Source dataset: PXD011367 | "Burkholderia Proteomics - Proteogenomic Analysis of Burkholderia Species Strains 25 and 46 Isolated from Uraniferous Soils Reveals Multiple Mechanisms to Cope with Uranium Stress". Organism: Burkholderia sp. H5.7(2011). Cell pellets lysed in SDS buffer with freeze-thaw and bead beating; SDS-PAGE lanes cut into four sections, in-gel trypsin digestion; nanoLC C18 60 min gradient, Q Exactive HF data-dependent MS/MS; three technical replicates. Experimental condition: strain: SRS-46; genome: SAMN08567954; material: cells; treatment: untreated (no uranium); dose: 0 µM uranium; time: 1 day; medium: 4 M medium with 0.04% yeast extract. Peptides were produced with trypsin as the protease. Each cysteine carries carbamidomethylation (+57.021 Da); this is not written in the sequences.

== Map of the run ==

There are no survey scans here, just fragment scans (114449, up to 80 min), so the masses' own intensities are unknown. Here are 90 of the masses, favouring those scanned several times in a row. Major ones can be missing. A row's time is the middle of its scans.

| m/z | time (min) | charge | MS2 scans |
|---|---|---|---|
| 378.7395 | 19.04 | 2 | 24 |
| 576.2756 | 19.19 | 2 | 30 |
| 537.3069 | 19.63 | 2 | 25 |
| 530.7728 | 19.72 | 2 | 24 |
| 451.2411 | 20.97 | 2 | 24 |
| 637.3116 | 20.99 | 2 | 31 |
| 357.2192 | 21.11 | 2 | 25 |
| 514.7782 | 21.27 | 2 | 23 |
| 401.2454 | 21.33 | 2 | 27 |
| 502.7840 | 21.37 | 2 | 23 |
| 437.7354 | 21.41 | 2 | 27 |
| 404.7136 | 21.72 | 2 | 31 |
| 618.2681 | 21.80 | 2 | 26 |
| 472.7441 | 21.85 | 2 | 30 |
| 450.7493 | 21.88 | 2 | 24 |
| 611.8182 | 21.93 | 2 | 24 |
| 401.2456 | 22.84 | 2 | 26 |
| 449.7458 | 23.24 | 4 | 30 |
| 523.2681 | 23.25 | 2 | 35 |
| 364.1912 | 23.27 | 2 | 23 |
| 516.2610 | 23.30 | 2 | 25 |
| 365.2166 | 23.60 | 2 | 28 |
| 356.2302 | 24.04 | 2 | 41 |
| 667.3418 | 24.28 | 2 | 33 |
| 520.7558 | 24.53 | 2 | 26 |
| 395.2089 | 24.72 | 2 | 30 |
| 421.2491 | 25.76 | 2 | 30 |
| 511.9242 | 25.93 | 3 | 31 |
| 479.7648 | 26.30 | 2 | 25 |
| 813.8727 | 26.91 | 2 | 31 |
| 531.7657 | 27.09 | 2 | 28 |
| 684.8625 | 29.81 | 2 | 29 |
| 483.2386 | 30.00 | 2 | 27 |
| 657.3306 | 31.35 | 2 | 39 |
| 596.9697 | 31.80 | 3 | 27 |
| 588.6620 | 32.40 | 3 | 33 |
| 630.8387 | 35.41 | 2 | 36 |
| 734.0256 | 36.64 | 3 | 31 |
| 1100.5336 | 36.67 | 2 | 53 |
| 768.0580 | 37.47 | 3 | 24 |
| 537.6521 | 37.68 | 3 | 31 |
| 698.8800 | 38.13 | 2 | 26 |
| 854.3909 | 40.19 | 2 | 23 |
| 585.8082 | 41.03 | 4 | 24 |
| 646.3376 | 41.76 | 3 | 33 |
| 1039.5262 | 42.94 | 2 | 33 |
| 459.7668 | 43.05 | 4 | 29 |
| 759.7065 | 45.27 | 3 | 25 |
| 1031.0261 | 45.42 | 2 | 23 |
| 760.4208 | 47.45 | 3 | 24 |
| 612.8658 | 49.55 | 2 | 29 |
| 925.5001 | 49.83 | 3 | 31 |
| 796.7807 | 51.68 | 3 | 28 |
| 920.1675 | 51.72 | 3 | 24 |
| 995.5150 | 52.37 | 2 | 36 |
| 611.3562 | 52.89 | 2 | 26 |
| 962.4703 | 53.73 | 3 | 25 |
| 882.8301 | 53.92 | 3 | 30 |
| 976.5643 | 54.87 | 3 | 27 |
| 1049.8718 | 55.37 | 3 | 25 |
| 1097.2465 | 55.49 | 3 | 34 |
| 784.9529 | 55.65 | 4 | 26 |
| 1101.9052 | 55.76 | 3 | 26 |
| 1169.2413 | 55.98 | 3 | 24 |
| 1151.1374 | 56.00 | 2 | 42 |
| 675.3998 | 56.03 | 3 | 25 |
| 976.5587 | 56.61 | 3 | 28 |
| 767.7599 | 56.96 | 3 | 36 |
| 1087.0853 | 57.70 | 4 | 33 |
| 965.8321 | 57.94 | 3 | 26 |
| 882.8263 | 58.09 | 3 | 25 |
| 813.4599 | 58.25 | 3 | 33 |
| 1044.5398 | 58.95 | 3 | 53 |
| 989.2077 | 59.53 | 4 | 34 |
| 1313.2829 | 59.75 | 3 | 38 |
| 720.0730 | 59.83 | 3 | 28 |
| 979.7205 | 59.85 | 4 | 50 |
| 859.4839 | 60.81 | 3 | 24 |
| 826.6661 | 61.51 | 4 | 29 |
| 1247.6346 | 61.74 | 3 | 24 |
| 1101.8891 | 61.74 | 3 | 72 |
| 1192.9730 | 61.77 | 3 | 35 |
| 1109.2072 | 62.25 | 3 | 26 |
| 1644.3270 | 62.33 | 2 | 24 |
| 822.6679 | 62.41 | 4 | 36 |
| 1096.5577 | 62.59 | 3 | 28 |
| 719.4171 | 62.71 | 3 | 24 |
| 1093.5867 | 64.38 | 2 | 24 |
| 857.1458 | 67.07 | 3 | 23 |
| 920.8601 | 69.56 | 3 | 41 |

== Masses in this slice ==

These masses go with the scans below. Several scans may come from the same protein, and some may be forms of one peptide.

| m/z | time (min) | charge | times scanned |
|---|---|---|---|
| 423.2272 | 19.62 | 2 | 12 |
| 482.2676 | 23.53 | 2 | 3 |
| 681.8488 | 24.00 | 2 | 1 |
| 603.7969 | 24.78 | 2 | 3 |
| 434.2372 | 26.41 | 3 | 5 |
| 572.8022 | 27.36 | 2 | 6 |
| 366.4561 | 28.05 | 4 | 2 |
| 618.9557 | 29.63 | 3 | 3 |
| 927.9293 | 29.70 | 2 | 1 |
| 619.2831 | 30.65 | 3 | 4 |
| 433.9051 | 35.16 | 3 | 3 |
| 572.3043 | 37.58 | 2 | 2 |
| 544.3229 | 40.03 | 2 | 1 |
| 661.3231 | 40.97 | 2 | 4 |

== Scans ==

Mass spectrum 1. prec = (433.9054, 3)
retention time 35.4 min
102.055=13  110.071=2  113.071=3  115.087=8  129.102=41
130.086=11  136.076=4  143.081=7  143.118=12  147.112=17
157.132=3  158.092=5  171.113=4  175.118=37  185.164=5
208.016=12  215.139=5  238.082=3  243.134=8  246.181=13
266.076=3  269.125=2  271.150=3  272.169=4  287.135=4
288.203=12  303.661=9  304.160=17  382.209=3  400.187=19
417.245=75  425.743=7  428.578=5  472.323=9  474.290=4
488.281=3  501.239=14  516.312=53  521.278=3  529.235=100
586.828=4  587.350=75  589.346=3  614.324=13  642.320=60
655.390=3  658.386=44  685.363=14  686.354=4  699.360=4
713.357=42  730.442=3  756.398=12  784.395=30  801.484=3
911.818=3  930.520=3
Annotation:
y1 +R	175.118
y2 +E	304.160
y3 +L	417.245
y4 +V	516.312
y5 +A	587.350
y6 +A	658.386
b2 +RN	271.150
b4 +EE	529.235
b5 +L	642.320
b6 +A	713.357
b7 +A	784.395
y1-NH3	158.092
y2-NH3	287.135
a4	501.239
a5	614.324
a6	685.363
a7	756.398
internal AA-CO	115.087
internal AA	143.081
internal AV-CO	143.118
internal AV	171.113
internal EL-CO	215.139
internal EL	243.134
imm(E)	102.055
Top candidate: RNEELAAVLER
Probability correct: 99%
Next best: -
Likely also present: KLEEAGAKVEVK/3 at m/z 434.25, with y1 147.112, y2 246.181, y4 474.290, b7 699.360, y7 730.442, y8 801.484, y9 930.520

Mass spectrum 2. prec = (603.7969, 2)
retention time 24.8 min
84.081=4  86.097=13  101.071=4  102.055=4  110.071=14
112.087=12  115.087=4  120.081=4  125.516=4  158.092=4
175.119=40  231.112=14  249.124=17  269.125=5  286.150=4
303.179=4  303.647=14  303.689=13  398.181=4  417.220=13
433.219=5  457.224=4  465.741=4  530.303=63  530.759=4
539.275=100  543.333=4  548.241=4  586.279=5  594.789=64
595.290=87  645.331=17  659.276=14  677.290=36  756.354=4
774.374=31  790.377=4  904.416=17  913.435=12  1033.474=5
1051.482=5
Annotation:
y1 +R	175.119
y2 +Q	303.179
y3 +N	417.220
y4 +L	530.303
y5 +D	645.331
y6 +E	774.374
y7²⁺ +R	465.741
y8²⁺ +F	539.275
b3 +EFR	433.219
b5 +ED	677.290
b6 +L	790.377
b7 +N	904.416
y1-NH3	158.092
y2-NH3	286.150
y7-NH3²⁺	457.224
y8-NH3²⁺	530.759
b5-H2O	659.276
a1	102.055
a2	249.124
precursor-H2O²⁺	594.789
imm(L/I)	86.097
imm(Q)	101.071
imm(R-NH3)	112.087
imm(F)	120.081
precursor-H2O²⁺ 13C	595.290
Top candidate: EFREDLNQR
Probability correct: 99%
Next best: -

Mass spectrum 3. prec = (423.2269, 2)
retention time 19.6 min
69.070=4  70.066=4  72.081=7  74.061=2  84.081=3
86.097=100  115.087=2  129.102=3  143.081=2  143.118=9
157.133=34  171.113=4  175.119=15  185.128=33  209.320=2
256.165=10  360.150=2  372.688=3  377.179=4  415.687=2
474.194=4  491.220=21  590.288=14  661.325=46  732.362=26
Annotation:
y1 +R	175.119
y3 +SD	377.179
y4 +N	491.220
y5 +V	590.288
y6 +A	661.325
y7 +A	732.362
b2 +IA	185.128
b3 +A	256.165
y3-NH3	360.150
y4-NH3	474.194
a2	157.133
internal AA-CO	115.087
internal AA	143.081
internal AV-CO	143.118
internal AV	171.113
imm(V)	72.081
imm(L/I)	86.097
Top candidate: IAAVNSDR
Probability correct: 99%
Next best: -

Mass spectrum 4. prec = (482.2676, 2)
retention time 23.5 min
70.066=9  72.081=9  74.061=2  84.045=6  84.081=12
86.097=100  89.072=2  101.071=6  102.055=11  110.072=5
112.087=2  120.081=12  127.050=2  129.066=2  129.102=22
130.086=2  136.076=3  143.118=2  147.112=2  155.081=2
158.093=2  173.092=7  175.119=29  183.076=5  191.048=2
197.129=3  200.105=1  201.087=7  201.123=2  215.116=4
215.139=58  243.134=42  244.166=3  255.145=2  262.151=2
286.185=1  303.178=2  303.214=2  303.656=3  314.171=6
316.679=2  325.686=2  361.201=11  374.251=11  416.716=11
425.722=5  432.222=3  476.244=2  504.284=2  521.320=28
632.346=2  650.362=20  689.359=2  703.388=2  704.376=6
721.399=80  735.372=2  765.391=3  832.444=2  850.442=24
Annotation:
y1 +R	175.119
y2 +K	303.214
y3 +A	374.251
y4 +F	521.320
y5 +E	650.362
y5²⁺	325.686
y6 +A	721.399
y6²⁺	361.201
y7 +E	850.442
y7²⁺	425.722
b2 +LE	243.134
b3 +A	314.171
y1-NH3	158.093
y2-NH3	286.185
y5-H2O	632.346
y5-H2O²⁺	316.679
y6-H2O	703.388
y6-NH3	704.376
y7-H2O²⁺	416.716
a2	215.139
internal EA-CO	173.092
internal EA-H2O	183.076
internal EA	201.087
imm(E-H2O)	84.045
imm(K-NH3)	84.081
imm(L/I)	86.097
imm(E)	102.055
imm(R-NH3)	112.087
imm(F)	120.081
Top candidate: LEAEFAKR
Probability correct: 99%
Next best: -

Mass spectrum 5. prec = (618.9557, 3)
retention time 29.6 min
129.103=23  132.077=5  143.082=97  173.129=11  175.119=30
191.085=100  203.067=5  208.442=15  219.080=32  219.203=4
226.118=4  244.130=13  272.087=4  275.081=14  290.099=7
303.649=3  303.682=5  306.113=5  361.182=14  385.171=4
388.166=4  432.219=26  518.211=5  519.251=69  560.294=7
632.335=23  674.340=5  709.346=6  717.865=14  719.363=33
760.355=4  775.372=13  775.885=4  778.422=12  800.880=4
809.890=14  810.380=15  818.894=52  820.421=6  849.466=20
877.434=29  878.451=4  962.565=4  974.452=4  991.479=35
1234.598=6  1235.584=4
Annotation:
y1 +R	175.119
y3 +AD	361.182
y4 +A	432.219
y5 +S	519.251
y6 +L	632.335
y7 +S	719.363
y8 +T	820.421
y9 +G	877.434
y10 +N	991.479
y11²⁺ +K	560.294
y12 +D	1234.598
y13²⁺ +L	674.340
y14²⁺ +S	717.865
y15²⁺ +D	775.372
y16²⁺ +S	818.894
b2 +SM	219.080
b3 +S	306.113
y10-NH3	974.452
y14-NH3²⁺	709.346
y16-H2O²⁺	809.890
y16-NH3²⁺	810.380
a2	191.085
internal AA	143.082
internal SD	203.067
internal DK	244.130
internal SDS-H2O	272.087
internal SDS	290.099
Top candidate: SMSDSLDKNGTSLSAADR
Probability correct: 99%
Next best: -

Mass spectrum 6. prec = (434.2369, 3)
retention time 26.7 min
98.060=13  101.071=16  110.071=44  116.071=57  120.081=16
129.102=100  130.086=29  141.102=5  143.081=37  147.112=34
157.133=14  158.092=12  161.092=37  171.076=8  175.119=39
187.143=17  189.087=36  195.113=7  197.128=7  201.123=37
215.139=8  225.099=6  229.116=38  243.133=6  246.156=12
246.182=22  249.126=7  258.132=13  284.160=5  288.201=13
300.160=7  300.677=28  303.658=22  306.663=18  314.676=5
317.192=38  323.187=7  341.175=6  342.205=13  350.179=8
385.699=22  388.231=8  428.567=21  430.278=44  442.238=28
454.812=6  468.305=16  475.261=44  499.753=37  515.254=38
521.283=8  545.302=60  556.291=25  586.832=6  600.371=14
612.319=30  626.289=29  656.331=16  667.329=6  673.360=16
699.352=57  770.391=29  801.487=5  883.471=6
Annotation:
y1 +R	175.119
y2 +A	246.156
y3 +A	317.192
y4 +L	430.278
y5 +D	545.302
y6 +Q	673.360
b4	515.254
b4²⁺	258.132
b5²⁺ +L	314.676
y1-NH3	158.092
y6-NH3	656.331
y8-H2O	883.471
y8-H2O²⁺	442.238
b4-H2O²⁺	249.126
precursor-NH3³⁺	428.567
imm(Q)	101.071
Top candidate: RDKDLQDLAAR
Probability correct: 99%
Next best: -

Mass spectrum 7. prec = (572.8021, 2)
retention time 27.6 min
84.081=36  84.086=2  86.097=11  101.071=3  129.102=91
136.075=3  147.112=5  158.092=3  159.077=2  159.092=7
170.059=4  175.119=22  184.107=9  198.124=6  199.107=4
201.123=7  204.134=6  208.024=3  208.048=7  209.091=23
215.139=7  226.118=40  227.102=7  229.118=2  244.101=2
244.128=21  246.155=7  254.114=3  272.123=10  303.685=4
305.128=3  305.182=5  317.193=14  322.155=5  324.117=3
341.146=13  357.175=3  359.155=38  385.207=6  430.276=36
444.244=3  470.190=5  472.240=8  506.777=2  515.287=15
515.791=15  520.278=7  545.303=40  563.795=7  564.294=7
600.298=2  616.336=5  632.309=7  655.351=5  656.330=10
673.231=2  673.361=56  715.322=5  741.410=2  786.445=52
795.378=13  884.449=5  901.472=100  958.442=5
Relative to scan 6, the neutral mass is about 156.10 Da lighter. Shared peaks include scan 6's y1, y2, y3, y4, y5 and y6. Moved by the same mass: that scan's b4 to 359.155 (b3 here).
Annotation:
y1 +R	175.119
y2 +A	246.155
y3 +A	317.193
y4 +L	430.276
y5 +D	545.303
y6 +Q	673.361
y7 +L	786.445
y8 +D	901.472
y9²⁺ +K	515.287
b2 +DK	244.128
b3 +D	359.155
b4 +L	472.240
b5 +Q	600.298
b6 +D	715.322
y1-NH3	158.092
y6-H2O	655.351
y6-NH3	656.330
y8-NH3	884.449
y9-NH3²⁺	506.777
b2-H2O	226.118
b2-NH3	227.102
b3-H2O	341.146
a4	444.244
precursor-H2O²⁺	563.795
internal DL-CO	201.123
internal DL	229.118
internal DLQ	357.175
imm(K-NH3)	84.081
imm(L/I)	86.097
imm(Q)	101.071
y9²⁺ 13C	515.791
precursor-H2O²⁺ 13C	564.294
Top candidate: DKDLQDLAAR
Probability correct: 99%
Next best: -

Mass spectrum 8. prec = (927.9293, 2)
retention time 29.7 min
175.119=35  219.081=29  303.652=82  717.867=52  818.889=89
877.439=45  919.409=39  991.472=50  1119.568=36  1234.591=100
Same neutral mass as scan 5, in a different charge state and at about the same time. The peaks in common include scan 5's b2, y1, y9, y10, y12, y14²⁺ and y16²⁺.
Annotation:
y1 +R	175.119
y9	877.439
y10 +N	991.472
y11 +K	1119.568
y12 +D	1234.591
y14²⁺ +SL	717.867
y16²⁺ +SD	818.889
b2 +SM	219.081
precursor-NH3²⁺	919.409
Top candidate: SMSDSLDKNGTSLSAADR
Probability correct: 90%
Next best: -

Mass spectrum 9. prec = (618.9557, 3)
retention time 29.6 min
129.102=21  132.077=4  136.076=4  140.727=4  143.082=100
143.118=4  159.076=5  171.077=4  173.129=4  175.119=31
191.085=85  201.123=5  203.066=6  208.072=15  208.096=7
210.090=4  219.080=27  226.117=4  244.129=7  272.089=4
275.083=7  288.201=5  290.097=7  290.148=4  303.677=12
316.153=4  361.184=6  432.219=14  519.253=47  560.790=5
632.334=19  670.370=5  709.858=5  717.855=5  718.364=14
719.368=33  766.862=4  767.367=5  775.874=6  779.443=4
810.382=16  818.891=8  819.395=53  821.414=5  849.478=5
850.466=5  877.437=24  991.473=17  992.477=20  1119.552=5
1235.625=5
Same precursor as scan 5 and at about the same time. Shared peaks include that scan's y4, y5, y6, y7, y9, y10, y14²⁺ and y16²⁺.
Annotation:
y1 +R	175.119
y2 +D	290.148
y3 +A	361.184
y4 +A	432.219
y5 +S	519.253
y6 +L	632.334
y7 +S	719.368
y9 +GT	877.437
y10 +N	991.473
y14²⁺	717.855
y16²⁺ +SD	818.891
b2 +SM	219.080
y15-NH3²⁺	766.862
y16-NH3²⁺	810.382
a2	191.085
internal AA	143.082
internal GT	159.076
internal SL-CO	173.129
internal SL	201.123
internal SD	203.066
internal DK	244.129
internal SDS-H2O	272.089
internal SDS	290.097
y15-NH3²⁺ 13C	767.367
y10 13C	992.477
Top candidate: SMSDSLDKNGTSLSAADR
Probability correct: 99%
Next best: -

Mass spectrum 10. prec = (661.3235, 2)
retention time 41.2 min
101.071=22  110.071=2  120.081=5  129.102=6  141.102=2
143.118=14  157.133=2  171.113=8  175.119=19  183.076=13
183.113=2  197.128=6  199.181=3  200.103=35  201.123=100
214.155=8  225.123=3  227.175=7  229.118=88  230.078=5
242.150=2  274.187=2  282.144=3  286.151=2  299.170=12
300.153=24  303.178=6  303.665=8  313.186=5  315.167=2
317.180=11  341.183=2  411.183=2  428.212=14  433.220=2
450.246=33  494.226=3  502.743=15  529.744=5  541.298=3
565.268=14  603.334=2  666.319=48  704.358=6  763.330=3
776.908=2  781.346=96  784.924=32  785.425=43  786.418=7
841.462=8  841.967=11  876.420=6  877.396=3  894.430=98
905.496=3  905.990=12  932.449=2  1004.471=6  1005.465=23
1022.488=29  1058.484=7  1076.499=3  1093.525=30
Annotation:
y1 +R	175.119
y2 +Q	303.178
y3 +F	450.246
y4 +D	565.268
y5 +T	666.319
y6 +D	781.346
y7 +L	894.430
y8 +Q	1022.488
y9 +A	1093.525
b2 +DL	229.118
b3 +A	300.153
b4 +Q	428.212
b5 +L	541.298
y2-NH3	286.151
y3-NH3	433.220
y6-H2O	763.330
y7-H2O	876.420
y7-NH3	877.396
y8-H2O	1004.471
y8-NH3	1005.465
y8-H2O²⁺	502.743
y9-NH3	1076.499
b3-H2O	282.144
b4-NH3	411.183
a2	201.123
internal AQ	200.103
internal QL-CO	214.155
internal QL	242.150
internal LAQ	313.186
imm(Q)	101.071
imm(F)	120.081
Top candidate: DLAQLDTDFQR
Probability correct: 99%
Next best: -

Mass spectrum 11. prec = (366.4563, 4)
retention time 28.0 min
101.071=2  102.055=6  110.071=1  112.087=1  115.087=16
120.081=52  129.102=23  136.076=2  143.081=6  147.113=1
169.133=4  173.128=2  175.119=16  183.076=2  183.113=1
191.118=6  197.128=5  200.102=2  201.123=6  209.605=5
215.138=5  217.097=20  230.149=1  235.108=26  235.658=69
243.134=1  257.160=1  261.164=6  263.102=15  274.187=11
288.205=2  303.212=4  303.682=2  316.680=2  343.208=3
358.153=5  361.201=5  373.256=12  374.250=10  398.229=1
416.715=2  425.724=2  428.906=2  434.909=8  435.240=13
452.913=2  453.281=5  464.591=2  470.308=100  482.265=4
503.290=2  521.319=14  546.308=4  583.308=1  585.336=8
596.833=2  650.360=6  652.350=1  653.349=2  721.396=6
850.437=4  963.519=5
Compared with scan 4, this peptide measures about 499.28 Da heavier. The peaks in common include scan 4's y2, y3, y4, y5, y6, y6²⁺, y7 and y7²⁺.
Annotation:
y1 +R	175.119
y2 +K	303.212
y3 +A	374.250
y4 +F	521.319
y4²⁺	261.164
y5 +E	650.360
y6 +A	721.396
y6²⁺	361.201
y7 +E	850.437
y7²⁺	425.724
y8 +L	963.519
y8²⁺	482.265
y9²⁺ +K	546.308
y10²⁺ +T	596.833
y10³⁺	398.229
y12³⁺ +AQ	464.591
b2 +AA	143.081
y5-H2O²⁺	316.680
y7-H2O²⁺	416.715
y11-NH3²⁺	652.350
a2	115.087
imm(Q)	101.071
imm(E)	102.055
imm(R-NH3)	112.087
imm(F)	120.081
Top candidate: AAQTKLEAEFAKR
Probability correct: 99%
Next best: -

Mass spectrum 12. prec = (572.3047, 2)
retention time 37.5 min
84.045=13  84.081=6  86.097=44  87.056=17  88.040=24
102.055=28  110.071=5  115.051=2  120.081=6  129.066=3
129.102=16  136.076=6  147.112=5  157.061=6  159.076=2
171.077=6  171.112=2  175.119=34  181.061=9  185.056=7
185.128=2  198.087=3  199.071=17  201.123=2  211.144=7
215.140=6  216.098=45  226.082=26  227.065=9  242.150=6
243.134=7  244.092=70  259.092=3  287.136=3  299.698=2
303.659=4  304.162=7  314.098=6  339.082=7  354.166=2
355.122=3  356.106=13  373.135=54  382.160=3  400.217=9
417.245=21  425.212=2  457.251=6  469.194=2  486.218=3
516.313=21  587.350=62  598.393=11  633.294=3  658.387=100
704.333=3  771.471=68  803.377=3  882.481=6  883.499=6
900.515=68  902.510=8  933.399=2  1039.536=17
Against scan 1, this peptide measures about 156.10 Da lighter. Recurring here: scan 1's y1, y2, y3, y4, y5 and y6. Moved by the same mass: that scan's b4 to 373.135 (b3 here), b5 to 486.218 (b4 here).
Annotation:
y1 +R	175.119
y2 +E	304.162
y3 +L	417.245
y4 +V	516.313
y5 +A	587.350
y6 +A	658.387
y7 +L	771.471
y8 +E	900.515
b2 +NE	244.092
b3 +E	373.135
b4 +L	486.218
y2-NH3	287.136
y3-NH3	400.217
b2-H2O	226.082
b2-NH3	227.065
b3-H2O	355.122
b3-NH3	356.106
b4-NH3	469.194
a1	87.056
a2	216.098
internal AV	171.112
internal LA	185.128
internal EL-CO	215.140
internal AAV	242.150
internal EL	243.134
internal EE	259.092
imm(E-H2O)	84.045
imm(L/I)	86.097
imm(E)	102.055
Top candidate: NEELAAVLER
Probability correct: 99%
Next best: -

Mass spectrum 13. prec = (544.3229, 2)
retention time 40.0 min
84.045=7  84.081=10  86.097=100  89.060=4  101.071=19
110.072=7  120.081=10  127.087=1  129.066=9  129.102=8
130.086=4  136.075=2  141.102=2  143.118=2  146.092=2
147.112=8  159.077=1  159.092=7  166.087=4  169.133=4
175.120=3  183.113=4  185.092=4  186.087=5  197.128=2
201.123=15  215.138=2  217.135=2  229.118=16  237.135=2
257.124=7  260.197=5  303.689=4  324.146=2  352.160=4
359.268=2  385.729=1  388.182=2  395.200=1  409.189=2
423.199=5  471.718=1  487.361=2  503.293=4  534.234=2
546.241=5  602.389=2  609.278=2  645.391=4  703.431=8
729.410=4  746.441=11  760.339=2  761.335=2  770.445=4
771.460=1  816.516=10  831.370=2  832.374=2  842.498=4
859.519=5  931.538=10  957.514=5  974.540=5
Annotation:
y1 +K	147.112
y2 +L	260.197
y3 +V	359.268
y5 +DK[Carbamyl]	645.391
y6 +T	746.441
y7 +I	859.519
y8 +D	974.540
b2 +ID	229.118
y1-H2O	129.102
y1-NH3	130.086
y6-NH3	729.410
y7-NH3	842.498
y8-NH3	957.514
a2	201.123
internal IT-H2O	197.128
internal IT	215.138
internal TDK[Carbamyl]	388.182
imm(K-NH3)	84.081
imm(L/I)	86.097
Top candidate: IDITDK[Carbamyl]VLK
Probability correct: 85%
Next best: -

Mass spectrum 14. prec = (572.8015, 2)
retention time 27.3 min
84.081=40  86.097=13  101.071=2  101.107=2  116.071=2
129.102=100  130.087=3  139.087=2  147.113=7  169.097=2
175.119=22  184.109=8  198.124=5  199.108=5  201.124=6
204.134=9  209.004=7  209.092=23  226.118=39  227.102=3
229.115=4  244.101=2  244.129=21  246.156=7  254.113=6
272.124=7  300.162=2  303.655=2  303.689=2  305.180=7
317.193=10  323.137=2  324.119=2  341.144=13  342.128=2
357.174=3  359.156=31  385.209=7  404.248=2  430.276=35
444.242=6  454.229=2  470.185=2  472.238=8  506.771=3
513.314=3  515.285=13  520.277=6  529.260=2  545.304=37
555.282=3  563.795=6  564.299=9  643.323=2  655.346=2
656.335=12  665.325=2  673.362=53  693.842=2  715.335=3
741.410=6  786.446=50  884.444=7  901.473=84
Same precursor as scan 7 and at about the same time. The peaks in common include scan 7's y2, y3, y4, y5, y6, y7, y8 and y9²⁺.
Annotation:
y1 +R	175.119
y2 +A	246.156
y3 +A	317.193
y4 +L	430.276
y5 +D	545.304
y6 +Q	673.362
y7 +L	786.446
y8 +D	901.473
y9²⁺ +K	515.285
b2 +DK	244.129
b3 +D	359.156
b4 +L	472.238
y6-H2O	655.346
y6-NH3	656.335
y7-NH3²⁺	385.209
y8-NH3	884.444
y9-NH3²⁺	506.771
b2-H2O	226.118
b2-NH3	227.102
b3-H2O	341.144
b3-NH3	342.128
b4-H2O	454.229
a4	444.242
precursor-H2O²⁺	563.795
internal DLQ	357.174
imm(K-NH3)	84.081
imm(L/I)	86.097
imm(Q)	101.071
imm(K)	101.107
Top candidate: DKDLQDLAAR
Probability correct: 99%
Next best: -
Likely also present: KGDEVIVVTGK/2 at m/z 572.83, with y1 147.113, y2 204.134, y3 305.180, y4 404.248, b5 529.260, b7 741.410

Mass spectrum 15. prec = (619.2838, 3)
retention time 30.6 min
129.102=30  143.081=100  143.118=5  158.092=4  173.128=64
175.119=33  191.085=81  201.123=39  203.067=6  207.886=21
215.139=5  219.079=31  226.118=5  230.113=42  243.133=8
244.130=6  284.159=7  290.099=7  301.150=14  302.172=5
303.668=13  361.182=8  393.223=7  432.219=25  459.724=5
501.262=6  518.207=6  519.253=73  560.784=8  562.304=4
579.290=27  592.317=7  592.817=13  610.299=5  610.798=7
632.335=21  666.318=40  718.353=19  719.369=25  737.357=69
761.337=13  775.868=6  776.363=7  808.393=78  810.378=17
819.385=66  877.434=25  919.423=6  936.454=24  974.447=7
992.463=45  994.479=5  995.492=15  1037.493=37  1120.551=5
Relative to scan 5, the neutral mass is about 0.98 Da heavier. Shared peaks include that scan's b2, y1, y3, y4, y5, y6, y7 and y9. Moved by the same mass, divided by the ion's charge: scan 5's y10 to 992.463, y11²⁺ to 560.784, y14²⁺ to 718.353, y15²⁺ to 775.868, y16²⁺ to 819.385.
Annotation:
y1 +R	175.119
y3 +AD	361.182
y4 +A	432.219
y5 +S	519.253
y6 +L	632.335
y7 +S	719.369
y9 +GT	877.434
y10 +N[Deamidated]	992.463
y11 +K	1120.551
y11²⁺	560.784
y14²⁺ +SLD	718.353
y15²⁺ +D	775.868
y16²⁺ +S	819.385
b2 +SM	219.079
y1-NH3	158.092
y10-H2O	974.447
y13-NH3²⁺	666.318
y16-H2O²⁺	810.378
a2	191.085
internal AA	143.081
internal SL-CO	173.128
internal SL	201.123
internal SD	203.067
internal SAA	230.113
internal DK	244.130
internal TSL-H2O	284.159
internal SDS	290.099
internal KN[Deamidated]G	301.150
internal TSL	302.172
Top candidate: SMSDSLDKN[Deamidated]GTSLSAADR
Probability correct: 99%
Next best: -

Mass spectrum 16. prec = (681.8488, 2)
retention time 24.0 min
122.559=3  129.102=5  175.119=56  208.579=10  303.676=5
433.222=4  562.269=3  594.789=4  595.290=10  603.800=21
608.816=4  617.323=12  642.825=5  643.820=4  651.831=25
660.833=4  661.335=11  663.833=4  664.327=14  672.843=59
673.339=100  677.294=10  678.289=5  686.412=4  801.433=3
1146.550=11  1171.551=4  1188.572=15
Relative to scan 2, the neutral mass is about 156.10 Da heavier. Shared peaks include that scan's b3, b5 and y1. Shifted by that mass, divided by the ion's charge: that scan's y4 to 686.412 (y5 here), y5 to 801.433 (y6 here), y8²⁺ to 617.323 (y9²⁺ here).
Annotation:
y1 +R	175.119
y5	686.412
y6 +D	801.433
y9²⁺ +FRE	617.323
b3 +EFR	433.222
b4 +E	562.269
b5 +D	677.294
b9	1188.572
b9²⁺	594.789
y9-NH3²⁺	608.816
b9-NH3	1171.551
precursor-H2O²⁺	672.843
precursor-NH3²⁺	673.339
Top candidate: EFREDLNQRR
Probability correct: 95%
Next best: -

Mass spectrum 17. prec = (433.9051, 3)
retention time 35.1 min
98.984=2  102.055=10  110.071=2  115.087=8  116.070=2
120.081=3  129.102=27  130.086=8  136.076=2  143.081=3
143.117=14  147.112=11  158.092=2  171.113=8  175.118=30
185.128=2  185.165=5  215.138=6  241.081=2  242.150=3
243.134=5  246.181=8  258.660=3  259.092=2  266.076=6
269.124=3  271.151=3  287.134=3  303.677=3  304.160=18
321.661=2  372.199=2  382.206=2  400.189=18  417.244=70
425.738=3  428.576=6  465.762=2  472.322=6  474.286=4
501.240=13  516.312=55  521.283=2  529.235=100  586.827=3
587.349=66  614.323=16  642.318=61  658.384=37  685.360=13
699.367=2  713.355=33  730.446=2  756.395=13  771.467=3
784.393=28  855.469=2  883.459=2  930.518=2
Same precursor as scan 1 and at about the same time. The peaks in common include scan 1's b6, b7, y1, y2, y3, y4, y5 and y6.
Annotation:
y1 +R	175.118
y2 +E	304.160
y3 +L	417.244
y4 +V	516.312
y4²⁺	258.660
y5 +A	587.349
y6 +A	658.384
y7 +L	771.467
b2 +RN	271.151
b3 +E	400.189
b4 +E	529.235
b5 +L	642.318
b5²⁺	321.661
b6 +A	713.355
b7 +A	784.393
b8 +V	883.459
y1-NH3	158.092
y2-NH3	287.134
a3	372.199
a4	501.240
a5	614.323
a6	685.360
a7	756.395
a8	855.469
internal AA-CO	115.087
internal AA	143.081
internal AV-CO	143.117
internal AV	171.113
internal LA	185.128
internal EL-CO	215.138
internal EE-H2O	241.081
internal AAV	242.150
internal EL	243.134
internal EE	259.092
imm(E)	102.055
Top candidate: RNEELAAVLER
Probability correct: 99%
Next best: -

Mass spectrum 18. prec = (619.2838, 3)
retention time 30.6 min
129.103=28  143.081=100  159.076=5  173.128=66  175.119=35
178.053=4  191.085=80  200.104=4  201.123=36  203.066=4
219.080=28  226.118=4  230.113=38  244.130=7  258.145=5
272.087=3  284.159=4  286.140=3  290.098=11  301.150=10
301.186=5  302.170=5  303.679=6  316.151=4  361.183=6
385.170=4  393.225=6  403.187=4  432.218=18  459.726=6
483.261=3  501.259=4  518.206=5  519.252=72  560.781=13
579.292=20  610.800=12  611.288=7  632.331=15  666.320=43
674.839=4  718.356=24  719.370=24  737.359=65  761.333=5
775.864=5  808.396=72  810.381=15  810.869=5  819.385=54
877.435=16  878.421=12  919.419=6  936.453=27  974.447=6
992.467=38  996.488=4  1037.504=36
Same precursor as scan 15 and at about the same time. The peaks in common include scan 15's y6, y7, y9, y10, y11²⁺, y14²⁺, y15²⁺ and y16²⁺.
Annotation:
y1 +R	175.119
y3 +AD	361.183
y4 +A	432.218
y5 +S	519.252
y6 +L	632.331
y7 +S	719.370
y9 +GT	877.435
y10 +N[Deamidated]	992.467
y11²⁺ +K	560.781
y13²⁺ +LD	674.839
y14²⁺ +S	718.356
y15²⁺ +D	775.864
y16²⁺ +S	819.385
b2 +SM	219.080
y10-H2O	974.447
y13-NH3²⁺	666.320
y16-H2O²⁺	810.381
y16-NH3²⁺	810.869
a2	191.085
internal AA	143.081
internal GT	159.076
internal SL-CO	173.128
internal SL	201.123
internal SD	203.066
internal SAA	230.113
internal DK	244.130
internal SDS-H2O	272.087
internal TSL-H2O	284.159
internal SDS	290.098
internal KN[Deamidated]G	301.150
internal TSL	302.170
internal DSL	316.151
Top candidate: SMSDSLDKN[Deamidated]GTSLSAADR
Probability correct: 98%
Next best: -

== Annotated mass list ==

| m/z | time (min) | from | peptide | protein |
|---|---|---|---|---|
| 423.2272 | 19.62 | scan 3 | IAAVNSDR | OmpH (A0A0J5WN85) |
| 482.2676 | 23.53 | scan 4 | LEAEFAKR | OmpH (A0A0J5WN85) |
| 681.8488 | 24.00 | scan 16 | EFREDLNQRR | OmpH (A0A0J5WN85) |
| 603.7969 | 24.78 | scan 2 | EFREDLNQR | OmpH (A0A0J5WN85) |
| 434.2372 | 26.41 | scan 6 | RDKDLQDLAAR | OmpH (A0A0J5WN85) |
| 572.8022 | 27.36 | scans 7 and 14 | DKDLQDLAAR | OmpH (A0A0J5WN85) |
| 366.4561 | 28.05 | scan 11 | AAQTKLEAEFAKR | OmpH (A0A0J5WN85) |
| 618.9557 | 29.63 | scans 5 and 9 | SMSDSLDKNGTSLSAADR | OmpH (A0A0J5WN85) |
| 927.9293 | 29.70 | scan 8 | SMSDSLDKNGTSLSAADR | OmpH (A0A0J5WN85) |
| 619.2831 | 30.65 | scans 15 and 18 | SMSDSLDKN[Deamidated]GTSLSAADR | OmpH (A0A0J5WN85) |
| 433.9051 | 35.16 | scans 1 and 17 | RNEELAAVLER | OmpH (A0A0J5WN85) |
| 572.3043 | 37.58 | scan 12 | NEELAAVLER | OmpH (A0A0J5WN85) |
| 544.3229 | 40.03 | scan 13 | IDITDK[Carbamyl]VLK | OmpH (A0A0J5WN85) |
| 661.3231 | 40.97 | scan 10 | DLAQLDTDFQR | OmpH (A0A0J5WN85) |

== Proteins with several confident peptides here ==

- Scans 1, 2, 3, 4, 5, 6, 7, 8, 9, 10, 11, 12, 13, 14, 15, 16, 17 and 18: 12 peptides of OmpH (VL15_22530, A0A0J5WN85, Burkholderia cepacia). These scans cover residues 23-30, 40-62, 65-82, 88-98, 102-121 and 149-157 of its 165 residues.